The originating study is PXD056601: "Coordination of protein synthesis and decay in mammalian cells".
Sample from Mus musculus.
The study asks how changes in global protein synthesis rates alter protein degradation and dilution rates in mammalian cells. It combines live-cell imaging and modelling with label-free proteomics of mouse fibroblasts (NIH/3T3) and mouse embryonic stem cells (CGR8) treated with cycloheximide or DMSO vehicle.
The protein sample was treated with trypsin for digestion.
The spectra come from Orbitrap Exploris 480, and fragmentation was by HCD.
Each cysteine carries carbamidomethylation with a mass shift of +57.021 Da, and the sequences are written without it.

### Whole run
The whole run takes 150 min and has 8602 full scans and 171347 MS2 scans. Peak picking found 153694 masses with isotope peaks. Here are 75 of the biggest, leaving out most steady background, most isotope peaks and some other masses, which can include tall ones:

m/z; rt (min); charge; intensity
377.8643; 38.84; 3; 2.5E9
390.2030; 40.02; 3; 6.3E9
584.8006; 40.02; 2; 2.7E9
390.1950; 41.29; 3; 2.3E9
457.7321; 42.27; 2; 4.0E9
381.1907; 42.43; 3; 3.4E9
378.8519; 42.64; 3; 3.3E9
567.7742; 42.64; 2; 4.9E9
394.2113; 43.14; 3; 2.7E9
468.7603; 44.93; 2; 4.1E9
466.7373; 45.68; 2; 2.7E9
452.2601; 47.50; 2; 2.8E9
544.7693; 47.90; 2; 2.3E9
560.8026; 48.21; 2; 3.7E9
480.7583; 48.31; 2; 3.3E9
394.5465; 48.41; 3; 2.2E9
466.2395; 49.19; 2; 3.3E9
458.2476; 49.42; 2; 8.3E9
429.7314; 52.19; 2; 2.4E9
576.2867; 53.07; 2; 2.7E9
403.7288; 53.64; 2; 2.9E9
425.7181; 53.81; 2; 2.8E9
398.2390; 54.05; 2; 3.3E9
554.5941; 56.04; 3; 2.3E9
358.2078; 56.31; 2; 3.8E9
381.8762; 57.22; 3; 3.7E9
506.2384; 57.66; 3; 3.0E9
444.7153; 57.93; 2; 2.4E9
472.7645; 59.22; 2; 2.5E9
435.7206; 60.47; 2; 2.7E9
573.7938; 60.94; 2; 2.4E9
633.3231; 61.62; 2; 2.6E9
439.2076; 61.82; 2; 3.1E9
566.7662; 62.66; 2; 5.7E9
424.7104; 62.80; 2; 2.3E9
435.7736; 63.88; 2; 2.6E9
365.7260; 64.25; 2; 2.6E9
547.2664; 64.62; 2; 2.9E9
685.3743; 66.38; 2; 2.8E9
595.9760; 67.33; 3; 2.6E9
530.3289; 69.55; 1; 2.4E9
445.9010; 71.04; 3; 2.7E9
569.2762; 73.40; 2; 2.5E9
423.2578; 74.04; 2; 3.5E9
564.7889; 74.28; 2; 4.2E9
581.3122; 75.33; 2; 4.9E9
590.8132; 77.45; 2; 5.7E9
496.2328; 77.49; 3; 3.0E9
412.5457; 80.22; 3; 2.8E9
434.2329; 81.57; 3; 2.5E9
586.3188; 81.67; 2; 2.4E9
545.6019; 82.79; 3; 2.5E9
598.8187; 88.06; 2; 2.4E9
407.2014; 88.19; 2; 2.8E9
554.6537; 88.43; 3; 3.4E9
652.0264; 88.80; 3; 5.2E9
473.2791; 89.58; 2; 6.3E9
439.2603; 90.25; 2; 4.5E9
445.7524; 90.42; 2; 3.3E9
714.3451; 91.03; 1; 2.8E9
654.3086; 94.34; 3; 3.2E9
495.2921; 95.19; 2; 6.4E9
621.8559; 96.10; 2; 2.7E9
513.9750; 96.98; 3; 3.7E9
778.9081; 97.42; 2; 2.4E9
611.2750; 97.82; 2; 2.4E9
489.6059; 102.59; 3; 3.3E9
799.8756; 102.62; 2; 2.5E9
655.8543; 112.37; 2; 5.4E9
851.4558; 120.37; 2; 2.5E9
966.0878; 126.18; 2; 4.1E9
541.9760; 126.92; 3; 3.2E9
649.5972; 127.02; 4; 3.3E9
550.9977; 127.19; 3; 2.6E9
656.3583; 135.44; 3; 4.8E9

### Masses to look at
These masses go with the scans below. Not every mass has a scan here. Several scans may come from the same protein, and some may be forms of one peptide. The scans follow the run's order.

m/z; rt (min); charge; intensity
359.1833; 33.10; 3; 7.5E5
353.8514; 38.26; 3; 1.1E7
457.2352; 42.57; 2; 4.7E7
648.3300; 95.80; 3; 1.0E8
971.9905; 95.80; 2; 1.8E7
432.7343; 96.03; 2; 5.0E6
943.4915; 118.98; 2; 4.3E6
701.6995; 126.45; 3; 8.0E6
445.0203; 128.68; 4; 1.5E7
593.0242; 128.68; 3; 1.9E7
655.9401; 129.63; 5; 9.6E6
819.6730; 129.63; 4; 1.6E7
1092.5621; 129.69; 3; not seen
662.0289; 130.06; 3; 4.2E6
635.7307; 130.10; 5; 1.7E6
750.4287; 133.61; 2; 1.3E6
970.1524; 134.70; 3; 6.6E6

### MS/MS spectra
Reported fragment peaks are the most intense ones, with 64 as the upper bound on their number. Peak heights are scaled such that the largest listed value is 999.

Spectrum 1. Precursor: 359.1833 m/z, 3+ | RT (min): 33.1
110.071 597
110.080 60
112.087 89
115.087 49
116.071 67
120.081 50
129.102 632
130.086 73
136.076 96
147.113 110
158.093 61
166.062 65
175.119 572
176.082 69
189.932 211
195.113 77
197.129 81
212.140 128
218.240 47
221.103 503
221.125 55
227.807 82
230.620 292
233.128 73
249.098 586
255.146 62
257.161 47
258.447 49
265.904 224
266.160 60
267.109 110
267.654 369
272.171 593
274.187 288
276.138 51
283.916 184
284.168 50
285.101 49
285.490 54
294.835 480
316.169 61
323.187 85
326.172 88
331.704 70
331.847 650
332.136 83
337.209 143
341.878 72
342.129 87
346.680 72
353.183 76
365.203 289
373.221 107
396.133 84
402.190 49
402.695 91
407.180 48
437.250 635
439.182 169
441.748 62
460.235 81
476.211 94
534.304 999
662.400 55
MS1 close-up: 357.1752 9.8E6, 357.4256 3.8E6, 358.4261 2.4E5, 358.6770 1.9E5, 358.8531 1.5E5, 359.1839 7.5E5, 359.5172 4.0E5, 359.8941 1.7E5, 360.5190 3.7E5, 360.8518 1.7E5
Peak annotations:
mz,ion
110.071,immonium H
112.087,immonium R-NH3
136.076,immonium Y
158.093,y1-NH3
175.119,y1
249.098,b2-H2O
257.161,y2-NH3
267.109,b2
267.654,y4²⁺
274.187,y2
276.138,internal M[Oxidation]K
285.101,internal HM[Oxidation]
316.169,y7³⁺
323.187,y5-NH3²⁺
331.704,y5²⁺
353.183,prec-H2O³⁺
396.133,b3-H2O
437.250,y3
534.304,y4
662.400,y5
Putative peptide: EHM[Oxidation]KPYVR
Estimated confidence: confident
Lower-ranked matches: -
From: Importin-8 (Ipo8, Q7TMY7)

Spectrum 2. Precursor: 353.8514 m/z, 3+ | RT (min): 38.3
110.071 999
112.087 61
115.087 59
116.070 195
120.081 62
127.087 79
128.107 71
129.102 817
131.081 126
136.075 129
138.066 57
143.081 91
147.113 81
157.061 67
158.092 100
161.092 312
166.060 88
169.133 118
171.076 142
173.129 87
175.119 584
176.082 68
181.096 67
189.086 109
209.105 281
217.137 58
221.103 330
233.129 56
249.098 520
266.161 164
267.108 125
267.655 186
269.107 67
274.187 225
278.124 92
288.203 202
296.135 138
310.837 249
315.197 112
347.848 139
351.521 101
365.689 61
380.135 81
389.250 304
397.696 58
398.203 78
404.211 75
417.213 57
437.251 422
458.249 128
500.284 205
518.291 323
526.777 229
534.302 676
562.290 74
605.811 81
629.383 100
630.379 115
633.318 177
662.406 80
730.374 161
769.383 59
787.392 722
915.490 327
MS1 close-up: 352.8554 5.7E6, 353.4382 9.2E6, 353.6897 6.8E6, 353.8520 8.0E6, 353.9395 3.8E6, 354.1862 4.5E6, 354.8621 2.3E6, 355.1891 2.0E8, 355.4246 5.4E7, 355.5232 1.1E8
Against scan 1, this peptide measures about 16.00 Da lighter. Shared peaks include scan 1's b2, y1, y2, y3, y4 and y4²⁺. Moved by the same mass, divided by the ion's charge: that scan's y7³⁺ to 310.837.
Peak annotations:
mz,ion
110.071,immonium H
112.087,immonium R-NH3
136.075,immonium Y
158.092,y1-NH3
175.119,y1
249.098,b2-H2O
267.108,b2
267.655,y4²⁺
274.187,y2
310.837,y7³⁺
347.848,prec-H2O³⁺
380.135,b3-H2O
437.251,y3
534.302,y4
Putative peptide: EHMKPYVR
Estimated confidence: confident
Lower-ranked matches: -
From: Importin-8 (Ipo8, Q7TMY7)
Looks chimeric with: VTSAHKGPDETLR/4 at m/z 353.44, with y2 288.203, y3 389.250, y4 518.291, y5 633.318, y6 730.374, y7 787.392, y8 915.490

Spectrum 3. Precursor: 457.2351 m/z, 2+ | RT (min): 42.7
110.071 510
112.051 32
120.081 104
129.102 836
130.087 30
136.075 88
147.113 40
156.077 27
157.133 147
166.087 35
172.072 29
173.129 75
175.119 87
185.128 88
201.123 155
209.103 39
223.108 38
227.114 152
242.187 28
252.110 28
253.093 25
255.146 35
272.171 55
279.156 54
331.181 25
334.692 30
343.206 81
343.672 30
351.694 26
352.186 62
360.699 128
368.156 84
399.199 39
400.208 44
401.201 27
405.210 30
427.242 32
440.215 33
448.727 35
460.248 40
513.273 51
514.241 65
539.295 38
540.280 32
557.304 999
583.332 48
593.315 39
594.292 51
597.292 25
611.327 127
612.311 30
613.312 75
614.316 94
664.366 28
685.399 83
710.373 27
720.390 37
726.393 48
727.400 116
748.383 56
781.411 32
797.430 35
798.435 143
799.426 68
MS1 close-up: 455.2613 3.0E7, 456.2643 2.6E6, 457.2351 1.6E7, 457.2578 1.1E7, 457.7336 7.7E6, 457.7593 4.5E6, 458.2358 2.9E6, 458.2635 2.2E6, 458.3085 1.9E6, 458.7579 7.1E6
Peak annotations: nothing assigned
Putative peptide: unassigned

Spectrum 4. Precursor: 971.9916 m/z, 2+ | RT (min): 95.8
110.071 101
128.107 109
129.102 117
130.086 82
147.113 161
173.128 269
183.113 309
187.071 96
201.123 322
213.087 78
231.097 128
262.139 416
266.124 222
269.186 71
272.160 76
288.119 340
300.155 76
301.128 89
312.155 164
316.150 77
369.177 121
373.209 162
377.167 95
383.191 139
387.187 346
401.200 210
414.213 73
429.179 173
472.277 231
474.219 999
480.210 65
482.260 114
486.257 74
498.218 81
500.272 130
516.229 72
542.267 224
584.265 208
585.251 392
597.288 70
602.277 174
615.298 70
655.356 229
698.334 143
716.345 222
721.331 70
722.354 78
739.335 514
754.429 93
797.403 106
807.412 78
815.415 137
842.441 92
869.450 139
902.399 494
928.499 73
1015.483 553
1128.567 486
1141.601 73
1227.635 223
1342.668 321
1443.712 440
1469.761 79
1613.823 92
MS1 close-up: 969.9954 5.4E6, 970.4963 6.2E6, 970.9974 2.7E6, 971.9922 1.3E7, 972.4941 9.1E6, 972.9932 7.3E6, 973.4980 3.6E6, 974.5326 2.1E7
Peak annotations:
mz,ion
110.071,immonium H
129.102,y1-H2O
130.086,y1-NH3
147.113,y1
173.128,a2
183.113,b2-H2O
187.071,internal EG
201.123,b2
213.087,internal PD
231.097,internal TE
262.139,y2
266.124,internal HQ
272.160,internal GLT
288.119,internal TEG
300.155,internal EGL
301.128,internal YH
312.155,b3-H2O
316.150,internal TDV
369.177,b4-H2O
377.167,y3
387.187,b4
401.200,internal TEGL
414.213,internal LYH
472.277,a5
474.219,y4
482.260,b5-H2O
500.272,b5
584.265,y5-H2O
585.251,y5-NH3
602.277,y5
698.334,b7-H2O
716.345,b7
721.331,y6-H2O
722.354,y12²⁺
739.335,y6
797.403,b8-H2O
807.412,y14²⁺
815.415,b8
902.399,y7
928.499,b9
1015.483,y8
1128.567,y9
1227.635,y10
1342.668,y11
1443.712,y12
1469.761,b13
1613.823,y14
Putative peptide: VTEGLTDVILYHQPDDK
Estimated confidence: confident
Lower-ranked matches: -
From: Heterogeneous nuclear ribonucleoprotein Q (Syncrip, Q7TMK9)

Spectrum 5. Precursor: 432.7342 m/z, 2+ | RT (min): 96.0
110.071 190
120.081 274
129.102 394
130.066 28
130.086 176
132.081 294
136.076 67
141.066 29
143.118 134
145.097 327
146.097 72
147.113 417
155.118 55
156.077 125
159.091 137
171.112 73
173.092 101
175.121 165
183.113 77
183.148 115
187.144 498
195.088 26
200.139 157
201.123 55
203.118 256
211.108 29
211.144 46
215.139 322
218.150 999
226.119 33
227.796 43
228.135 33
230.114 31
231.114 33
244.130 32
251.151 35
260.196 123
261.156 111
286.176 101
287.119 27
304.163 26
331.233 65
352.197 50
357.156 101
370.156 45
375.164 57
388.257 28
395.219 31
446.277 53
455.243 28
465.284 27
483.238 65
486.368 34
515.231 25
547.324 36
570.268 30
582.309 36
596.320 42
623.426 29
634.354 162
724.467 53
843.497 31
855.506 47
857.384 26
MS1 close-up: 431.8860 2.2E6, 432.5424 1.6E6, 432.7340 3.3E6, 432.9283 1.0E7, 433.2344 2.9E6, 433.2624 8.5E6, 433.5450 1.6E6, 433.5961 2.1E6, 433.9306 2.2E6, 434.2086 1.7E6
Peak annotations: nothing assigned
Putative peptide: unassigned
Some peaks fit a peptide that may have been co-isolated: TAGLVMTHLILK/3 at m/z 432.93, with y1 147.113, b2 173.092, b3 230.114, y2 260.196, y4 486.368, y5 623.426, y6 724.467, y7 855.506

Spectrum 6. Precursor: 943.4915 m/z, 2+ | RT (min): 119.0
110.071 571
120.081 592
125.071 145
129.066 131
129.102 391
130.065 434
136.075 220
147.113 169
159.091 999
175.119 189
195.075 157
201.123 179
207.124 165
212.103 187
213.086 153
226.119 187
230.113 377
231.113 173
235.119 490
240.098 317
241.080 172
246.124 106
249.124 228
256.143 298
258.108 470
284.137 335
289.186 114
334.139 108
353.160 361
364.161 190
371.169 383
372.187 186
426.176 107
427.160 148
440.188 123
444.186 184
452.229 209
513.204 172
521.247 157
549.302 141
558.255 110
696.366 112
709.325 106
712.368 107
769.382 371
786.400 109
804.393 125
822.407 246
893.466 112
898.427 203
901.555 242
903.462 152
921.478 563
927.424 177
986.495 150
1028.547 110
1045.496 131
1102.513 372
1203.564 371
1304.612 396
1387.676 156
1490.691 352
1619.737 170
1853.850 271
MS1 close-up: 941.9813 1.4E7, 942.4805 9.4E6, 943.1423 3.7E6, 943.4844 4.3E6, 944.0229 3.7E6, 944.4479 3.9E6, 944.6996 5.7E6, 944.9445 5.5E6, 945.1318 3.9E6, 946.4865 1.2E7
Peak annotations:
mz,ion
110.071,immonium H
120.081,immonium F
129.102,y1-H2O
147.113,y1
372.187,y3-NH3
712.368,y6
Putative peptide: VLQQFKDSDLSHVQNK
Estimated confidence: possible
Lower-ranked matches: PNPNPKLEEGYPAFRR isolated at M+1 [unlikely]
The evidence is split between these peptides.
From: Heterogeneous nuclear ribonucleoprotein Q (Syncrip, Q7TMK9), if the peptide is right

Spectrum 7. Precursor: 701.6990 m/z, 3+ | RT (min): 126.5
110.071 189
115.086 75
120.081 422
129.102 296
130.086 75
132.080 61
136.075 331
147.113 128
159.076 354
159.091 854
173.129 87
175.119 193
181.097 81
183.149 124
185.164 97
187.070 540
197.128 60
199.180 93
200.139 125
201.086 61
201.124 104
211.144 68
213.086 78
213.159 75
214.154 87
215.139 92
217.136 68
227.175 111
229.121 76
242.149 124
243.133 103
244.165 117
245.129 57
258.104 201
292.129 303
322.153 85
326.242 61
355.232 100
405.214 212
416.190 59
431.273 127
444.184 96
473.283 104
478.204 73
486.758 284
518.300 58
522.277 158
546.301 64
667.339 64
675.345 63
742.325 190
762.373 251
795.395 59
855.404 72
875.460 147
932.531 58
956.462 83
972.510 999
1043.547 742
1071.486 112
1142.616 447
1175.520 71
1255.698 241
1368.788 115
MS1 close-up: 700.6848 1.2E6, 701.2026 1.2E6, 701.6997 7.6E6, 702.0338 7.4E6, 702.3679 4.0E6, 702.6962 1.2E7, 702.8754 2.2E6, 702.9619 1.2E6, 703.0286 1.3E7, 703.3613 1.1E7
Peak annotations:
mz,ion
136.075,immonium Y
159.076,a2
159.091,immonium W
173.129,internal LS-CO
175.119,y1
183.149,internal PL-CO
185.164,internal LV-CO
187.070,b2
199.180,internal LL-CO
201.124,internal LS
211.144,internal PL
213.159,internal LV
214.154,internal QL-CO
227.175,internal LL
242.149,internal QL
258.104,b3
292.129,internal YQ
326.242,internal LLV
355.232,internal QLL
405.214,internal YQL
416.190,a4
431.273,y3
444.184,b4
486.758,y8²⁺
518.300,internal YQLL
522.277,y9²⁺
546.301,y4
675.345,y5
762.373,y6
875.460,y7
972.510,y8
1043.547,y9
1142.616,y10
1255.698,y11
1368.788,y12
Putative peptide: DAAWYQLLVAPLSEDQKR
Estimated confidence: confident
Lower-ranked matches: -
From: Importin-8 (Ipo8, Q7TMY7)

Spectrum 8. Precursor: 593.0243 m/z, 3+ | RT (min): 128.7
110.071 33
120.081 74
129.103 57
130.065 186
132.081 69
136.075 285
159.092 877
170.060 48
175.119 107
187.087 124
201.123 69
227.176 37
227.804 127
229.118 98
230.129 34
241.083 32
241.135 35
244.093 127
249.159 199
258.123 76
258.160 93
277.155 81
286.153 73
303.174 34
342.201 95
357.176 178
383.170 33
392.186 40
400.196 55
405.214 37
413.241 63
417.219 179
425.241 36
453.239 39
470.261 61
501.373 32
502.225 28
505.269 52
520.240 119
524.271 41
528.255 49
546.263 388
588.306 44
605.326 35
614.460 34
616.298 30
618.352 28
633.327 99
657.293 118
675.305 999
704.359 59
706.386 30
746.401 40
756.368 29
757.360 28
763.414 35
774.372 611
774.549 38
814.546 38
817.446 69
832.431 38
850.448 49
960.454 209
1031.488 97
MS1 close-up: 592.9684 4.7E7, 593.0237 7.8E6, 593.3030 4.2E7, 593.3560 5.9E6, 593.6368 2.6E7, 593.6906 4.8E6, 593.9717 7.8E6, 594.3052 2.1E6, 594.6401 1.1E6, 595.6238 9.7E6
Peak annotations:
mz,ion
110.071,immonium H
129.103,y1-H2O
244.093,b3
357.176,b4
501.373,y4
614.460,y5
706.386,b7
763.414,b8
814.546,y7
832.431,b9-H2O
850.448,b9
Putative peptide: DGALHVIGSLAEILLKK
Estimated confidence: probable
Lower-ranked matches: -
From: Importin-8 (Ipo8, Q7TMY7)
Looks chimeric with: YLQDLLAWVEENQR/3 at m/z 592.97, with y1 175.119, b2 277.155, b3 405.214, y3 417.219, b4 520.240, y4 546.263, b5 633.327, y5 675.305, y6 774.372, b7 817.446, y7 960.454, y8 1031.488

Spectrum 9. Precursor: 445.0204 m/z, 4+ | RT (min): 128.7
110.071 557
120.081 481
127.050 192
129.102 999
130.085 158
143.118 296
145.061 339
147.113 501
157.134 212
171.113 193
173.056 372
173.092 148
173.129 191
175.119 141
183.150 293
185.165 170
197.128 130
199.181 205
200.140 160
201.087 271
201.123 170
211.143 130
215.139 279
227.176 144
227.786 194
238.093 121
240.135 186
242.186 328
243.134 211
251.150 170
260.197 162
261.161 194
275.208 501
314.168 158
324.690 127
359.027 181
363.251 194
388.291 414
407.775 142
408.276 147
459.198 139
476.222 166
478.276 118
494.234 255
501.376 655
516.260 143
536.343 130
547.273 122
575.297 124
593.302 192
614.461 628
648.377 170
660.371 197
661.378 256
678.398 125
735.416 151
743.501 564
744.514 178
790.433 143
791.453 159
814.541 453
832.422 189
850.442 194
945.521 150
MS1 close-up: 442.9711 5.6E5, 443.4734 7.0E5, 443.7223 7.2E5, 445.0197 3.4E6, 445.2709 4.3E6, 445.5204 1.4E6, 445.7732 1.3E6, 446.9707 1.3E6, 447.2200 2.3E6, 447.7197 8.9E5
The same neutral mass as scan 8, at another charge and at about the same time. Shared peaks include that scan's b9, y4, y5 and y7.
Peak annotations:
mz,ion
110.071,immonium H
129.102,y1-H2O
130.085,y1-NH3
143.118,internal IG-CO
145.061,a2
147.113,y1
171.113,internal IG
173.056,b2
173.092,internal AE-CO
173.129,internal SL-CO
199.181,internal IL-CO
201.087,internal AE
201.123,internal SL
215.139,internal EI-CO
227.176,internal IL
242.186,internal LK
243.134,internal EI
251.150,internal LH
275.208,y2
363.251,y6-H2O²⁺
388.291,y3
407.775,y7²⁺
408.276,y7²⁺ 13C
476.222,b5-H2O
494.234,b5
501.376,y4
536.343,y10²⁺
575.297,b6-H2O
593.302,b6
614.461,y5
743.501,y6
814.541,y7
850.442,b9
945.521,b10-H2O
Putative peptide: DGALHVIGSLAEILLKK
Estimated confidence: confident
Lower-ranked matches: -
From: Importin-8 (Ipo8, Q7TMY7)

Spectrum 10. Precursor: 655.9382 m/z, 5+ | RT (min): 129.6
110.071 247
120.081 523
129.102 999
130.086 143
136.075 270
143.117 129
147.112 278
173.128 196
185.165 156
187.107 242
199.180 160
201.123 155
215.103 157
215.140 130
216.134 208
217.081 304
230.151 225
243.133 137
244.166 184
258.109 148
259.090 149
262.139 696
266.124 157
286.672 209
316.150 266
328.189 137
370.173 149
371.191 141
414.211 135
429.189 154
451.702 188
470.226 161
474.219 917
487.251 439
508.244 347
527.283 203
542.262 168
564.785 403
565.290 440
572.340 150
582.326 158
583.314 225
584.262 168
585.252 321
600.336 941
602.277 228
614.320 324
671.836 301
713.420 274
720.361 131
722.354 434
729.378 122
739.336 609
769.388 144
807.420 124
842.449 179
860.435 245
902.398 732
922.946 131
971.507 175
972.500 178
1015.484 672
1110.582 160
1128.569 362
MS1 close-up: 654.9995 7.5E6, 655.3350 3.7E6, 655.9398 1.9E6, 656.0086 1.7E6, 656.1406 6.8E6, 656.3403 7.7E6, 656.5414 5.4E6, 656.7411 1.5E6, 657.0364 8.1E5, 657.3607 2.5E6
Relative to scan 4, this peptide measures about 1332.69 Da heavier. Shared peaks include that scan's y4, y5, y6, y7, y8, y9, y12²⁺ and y14²⁺.
Peak annotations:
mz,ion
110.071,immonium H
120.081,immonium F
129.102,y1-H2O
130.086,y1-NH3
136.075,immonium Y
147.112,y1
173.128,internal VT-CO
187.107,internal DV-CO
201.123,internal VT
215.103,internal DV
215.140,internal LT
216.134,internal SK
217.081,internal TD
230.151,b2
243.133,internal LE
258.109,internal EQ
259.090,internal EE
262.139,y2
266.124,internal HQ
316.150,internal TDV
328.189,internal DVI
370.173,y6²⁺
371.191,internal EQI
414.211,internal LYH
429.189,internal YHQ
451.702,y7²⁺
470.226,b4-NH3
474.219,y4
487.251,b4
508.244,y8²⁺
564.785,y9²⁺
565.290,y9²⁺ 13C
572.340,a5
582.326,b5-H2O
583.314,b5-NH3
584.262,y5-H2O
585.252,y5-NH3
600.336,b5
602.277,y5
614.320,y10²⁺
671.836,y11²⁺
713.420,b6
722.354,y12²⁺
739.336,y6
807.420,y14²⁺
842.449,b7
860.435,b15²⁺
902.398,y7
971.507,b8
1015.484,y8
1128.569,y9
Putative peptide: TKEQILEEFSKVTEGLTDVILYHQPDDK
Estimated confidence: confident
Lower-ranked matches: -
From: Heterogeneous nuclear ribonucleoprotein Q (Syncrip, Q7TMK9)

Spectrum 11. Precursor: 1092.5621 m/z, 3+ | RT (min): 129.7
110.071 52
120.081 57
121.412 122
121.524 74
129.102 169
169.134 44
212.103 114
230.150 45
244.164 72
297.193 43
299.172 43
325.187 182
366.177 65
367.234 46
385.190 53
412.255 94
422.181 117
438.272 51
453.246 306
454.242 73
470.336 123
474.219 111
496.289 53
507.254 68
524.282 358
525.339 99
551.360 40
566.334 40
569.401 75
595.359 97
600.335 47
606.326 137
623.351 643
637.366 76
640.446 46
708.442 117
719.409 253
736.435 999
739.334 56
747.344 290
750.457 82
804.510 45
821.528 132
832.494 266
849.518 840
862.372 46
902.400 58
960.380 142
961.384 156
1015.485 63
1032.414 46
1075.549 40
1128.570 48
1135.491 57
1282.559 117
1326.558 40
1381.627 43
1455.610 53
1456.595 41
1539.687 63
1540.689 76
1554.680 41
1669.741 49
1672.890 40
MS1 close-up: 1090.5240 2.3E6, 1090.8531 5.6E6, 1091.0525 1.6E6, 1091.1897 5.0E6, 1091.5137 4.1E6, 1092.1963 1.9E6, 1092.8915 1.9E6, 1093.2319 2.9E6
Same neutral mass as scan 10, in a different charge state and at about the same time. Shared peaks include scan 10's b2, b5, y4, y6, y7, y8 and y9.
Peak annotations:
mz,ion
110.071,immonium H
120.081,immonium F
129.102,y1-H2O
230.150,b2
474.219,y4
600.335,b5
739.334,y6
902.400,y7
1015.485,y8
1128.570,y9
Putative peptide: TKEQILEEFSKVTEGLTDVILYHQPDDK
Estimated confidence: probable
Lower-ranked matches: -
From: Heterogeneous nuclear ribonucleoprotein Q (Syncrip, Q7TMK9)

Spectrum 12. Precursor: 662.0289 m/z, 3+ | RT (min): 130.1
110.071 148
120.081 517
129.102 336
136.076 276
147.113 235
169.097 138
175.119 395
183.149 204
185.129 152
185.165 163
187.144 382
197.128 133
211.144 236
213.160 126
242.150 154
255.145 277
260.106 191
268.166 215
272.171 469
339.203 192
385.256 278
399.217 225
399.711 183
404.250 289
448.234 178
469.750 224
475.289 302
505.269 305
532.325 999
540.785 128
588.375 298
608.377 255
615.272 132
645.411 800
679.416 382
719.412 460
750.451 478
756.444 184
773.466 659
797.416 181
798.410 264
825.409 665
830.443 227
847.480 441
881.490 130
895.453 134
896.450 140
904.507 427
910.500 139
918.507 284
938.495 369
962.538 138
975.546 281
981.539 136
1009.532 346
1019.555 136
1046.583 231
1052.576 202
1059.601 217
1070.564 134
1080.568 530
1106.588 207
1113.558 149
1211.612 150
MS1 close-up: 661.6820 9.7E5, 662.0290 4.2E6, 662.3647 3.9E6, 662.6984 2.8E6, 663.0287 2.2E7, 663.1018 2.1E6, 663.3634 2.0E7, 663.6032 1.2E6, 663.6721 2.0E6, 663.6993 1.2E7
Peak annotations:
mz,ion
120.081,immonium F
175.119,y1
183.149,internal PL-CO
185.129,internal LA
211.144,internal PL
242.150,internal QI
255.145,y2-NH3
260.106,internal MQ
272.171,y2
385.256,y3
469.750,b8²⁺
505.269,b9²⁺
532.325,y4
540.785,b10²⁺
615.272,b5
645.411,y5
756.444,y6-NH3
773.466,y6
797.416,a7
825.409,b7
904.507,y7
910.500,a8
938.495,b8
975.546,y8
981.539,a9
1009.532,b9
1046.583,y9
1052.576,a10
1080.568,b10
1211.612,b11
Putative peptide: AEEREPLLAAMQIFLPR
Estimated confidence: confident
Lower-ranked matches: -
From: Importin-8 (Ipo8, Q7TMY7)

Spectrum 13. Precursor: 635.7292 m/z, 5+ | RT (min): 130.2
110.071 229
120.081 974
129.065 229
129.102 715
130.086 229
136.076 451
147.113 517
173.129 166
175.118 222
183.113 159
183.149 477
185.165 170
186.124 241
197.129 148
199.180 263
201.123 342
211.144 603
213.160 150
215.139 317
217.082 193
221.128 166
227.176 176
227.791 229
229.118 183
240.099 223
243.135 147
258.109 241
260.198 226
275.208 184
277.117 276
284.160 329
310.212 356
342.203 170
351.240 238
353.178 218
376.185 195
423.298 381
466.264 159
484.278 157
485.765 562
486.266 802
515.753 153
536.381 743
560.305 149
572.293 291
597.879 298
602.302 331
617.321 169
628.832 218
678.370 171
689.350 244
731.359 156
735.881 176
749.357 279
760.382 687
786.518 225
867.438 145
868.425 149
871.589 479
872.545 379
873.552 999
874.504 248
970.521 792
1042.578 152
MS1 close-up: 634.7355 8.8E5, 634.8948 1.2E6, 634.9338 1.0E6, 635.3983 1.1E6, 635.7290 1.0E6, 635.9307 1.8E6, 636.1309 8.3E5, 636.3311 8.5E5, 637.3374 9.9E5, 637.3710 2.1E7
Peak annotations:
mz,ion
110.071,immonium H
120.081,immonium F
129.102,y1-H2O
130.086,y1-NH3
136.076,immonium Y
147.113,y1
240.099,b2-H2O
258.109,b2
275.208,y2
353.178,b3-H2O
466.264,b4-H2O
484.278,b4
515.753,y8²⁺
572.293,y9²⁺
628.832,y10²⁺
678.370,y11²⁺
735.881,y12²⁺
867.438,y7
Putative peptide: EQILEEFSKVTEGLTDVILYHQPDDKK
Estimated confidence: probable
Lower-ranked matches: -
From: Heterogeneous nuclear ribonucleoprotein Q (Syncrip, Q7TMK9)
Looks chimeric with: EMIFEVLAPLAENDAIK/3 at m/z 635.00, with y2 260.198, y5 560.305, y6 689.350, b6 749.357, y7 760.382, y9 970.521

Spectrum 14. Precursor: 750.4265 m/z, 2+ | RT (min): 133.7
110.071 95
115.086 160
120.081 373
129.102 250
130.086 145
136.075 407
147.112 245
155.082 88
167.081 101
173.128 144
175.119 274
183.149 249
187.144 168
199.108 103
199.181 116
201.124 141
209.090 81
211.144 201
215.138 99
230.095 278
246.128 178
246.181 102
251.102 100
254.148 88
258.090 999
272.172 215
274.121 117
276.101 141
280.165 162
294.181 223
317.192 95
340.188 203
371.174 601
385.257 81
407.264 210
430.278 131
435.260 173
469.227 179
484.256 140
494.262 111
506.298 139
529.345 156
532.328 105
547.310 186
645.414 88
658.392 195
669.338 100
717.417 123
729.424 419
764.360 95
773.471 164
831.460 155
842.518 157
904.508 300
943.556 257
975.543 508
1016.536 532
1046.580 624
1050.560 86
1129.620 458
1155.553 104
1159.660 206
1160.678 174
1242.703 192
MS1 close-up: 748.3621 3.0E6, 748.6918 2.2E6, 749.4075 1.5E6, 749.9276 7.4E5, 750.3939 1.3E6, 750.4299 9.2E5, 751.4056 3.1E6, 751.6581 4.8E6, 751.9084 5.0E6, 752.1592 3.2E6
Peak annotations:
mz,ion
120.081,immonium F
175.119,y1
199.108,a2
209.090,b2-H2O
272.172,y2
274.121,internal AAM
340.188,b3
385.257,y3
435.260,b4-H2O
506.298,b5-H2O
532.328,y4
645.414,y5
773.471,y6
904.508,y7
975.543,y8
1046.580,y9
1159.660,y10
Putative peptide: EPLLAAMQIFLPR isolated at M+1
Estimated confidence: confident
Lower-ranked matches: -
From: Importin-8 (Ipo8, Q7TMY7)

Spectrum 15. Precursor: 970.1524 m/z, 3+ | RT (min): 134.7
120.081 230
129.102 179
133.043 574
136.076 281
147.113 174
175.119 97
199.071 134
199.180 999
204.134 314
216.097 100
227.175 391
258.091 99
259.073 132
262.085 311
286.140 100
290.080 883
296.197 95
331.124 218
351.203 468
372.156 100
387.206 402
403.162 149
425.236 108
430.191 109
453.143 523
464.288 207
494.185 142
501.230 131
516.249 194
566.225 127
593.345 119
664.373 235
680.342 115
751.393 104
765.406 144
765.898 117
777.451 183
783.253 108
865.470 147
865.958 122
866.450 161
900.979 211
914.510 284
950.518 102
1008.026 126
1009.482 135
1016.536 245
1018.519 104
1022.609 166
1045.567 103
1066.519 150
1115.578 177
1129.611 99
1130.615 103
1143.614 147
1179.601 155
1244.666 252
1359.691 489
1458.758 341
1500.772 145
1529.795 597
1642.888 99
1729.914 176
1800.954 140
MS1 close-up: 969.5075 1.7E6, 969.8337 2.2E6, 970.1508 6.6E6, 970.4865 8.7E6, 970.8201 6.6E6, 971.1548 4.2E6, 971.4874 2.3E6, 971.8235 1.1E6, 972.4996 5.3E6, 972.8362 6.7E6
Peak annotations:
mz,ion
120.081,immonium F
129.102,y1-H2O
133.043,immonium C(cam)
136.076,immonium Y
147.113,y1
199.180,a2
204.134,y2
216.097,internal SQ
227.175,b2
262.085,internal CE-CO
286.140,internal DVA
290.080,internal CE
331.124,internal SQD
351.203,y3
387.206,b3
403.162,internal ICE
430.191,internal SQDV
453.143,internal CEY
464.288,y4
494.185,internal YSQD
516.249,b4
566.225,internal ICEY
664.373,y6
765.406,y14²⁺
777.451,y7
900.979,y17²⁺
914.510,y8
950.518,y18²⁺
1008.026,y19²⁺
1115.578,y21²⁺
1143.614,y10
1244.666,y11
1359.691,y12
1458.758,y13
1529.795,y14
1642.888,y15
1729.914,y16
1800.954,y17
Putative peptide: LICEYSQDVASIAVDTTQHLAEIFGK
Estimated confidence: confident
Lower-ranked matches: -
From: Importin-8 (Ipo8, Q7TMY7)

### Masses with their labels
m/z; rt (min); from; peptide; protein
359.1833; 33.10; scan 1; EHM[Oxidation]KPYVR; Ipo8
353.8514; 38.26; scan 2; EHMKPYVR; Ipo8
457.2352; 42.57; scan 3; no label; -
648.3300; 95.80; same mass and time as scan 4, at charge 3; VTEGLTDVILYHQPDDK; Syncrip
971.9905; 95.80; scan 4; VTEGLTDVILYHQPDDK; Syncrip
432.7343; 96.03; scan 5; no label; -
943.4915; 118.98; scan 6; VLQQFKDSDLSHVQNK (only a guess); Syncrip, if the peptide is right
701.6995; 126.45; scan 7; DAAWYQLLVAPLSEDQKR; Ipo8
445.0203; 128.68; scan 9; DGALHVIGSLAEILLKK; Ipo8
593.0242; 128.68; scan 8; DGALHVIGSLAEILLKK; Ipo8
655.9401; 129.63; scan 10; TKEQILEEFSKVTEGLTDVILYHQPDDK; Syncrip
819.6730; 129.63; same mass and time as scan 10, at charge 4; TKEQILEEFSKVTEGLTDVILYHQPDDK; Syncrip
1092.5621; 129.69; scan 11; TKEQILEEFSKVTEGLTDVILYHQPDDK; Syncrip
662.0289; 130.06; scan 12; AEEREPLLAAMQIFLPR; Ipo8
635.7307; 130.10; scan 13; EQILEEFSKVTEGLTDVILYHQPDDKK; Syncrip
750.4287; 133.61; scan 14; EPLLAAMQIFLPR isolated at M+1; Ipo8
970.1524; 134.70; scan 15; LICEYSQDVASIAVDTTQHLAEIFGK; Ipo8

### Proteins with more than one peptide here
- Scans 1, 2, 7, 8, 9, 12, 14 and 15: 6 peptides of Importin-8 (Ipo8, Q7TMY7). These scans cover residues 165-181, 431-447, 534-541, 566-591 and 971-988 of its 1010 residues.
- Scans 4, 10, 11 and 13: 3 peptides of Heterogeneous nuclear ribonucleoprotein Q (Syncrip, Q7TMK9). These scans cover residues 255-283 of its 623 residues. Scan 6 may belong here too.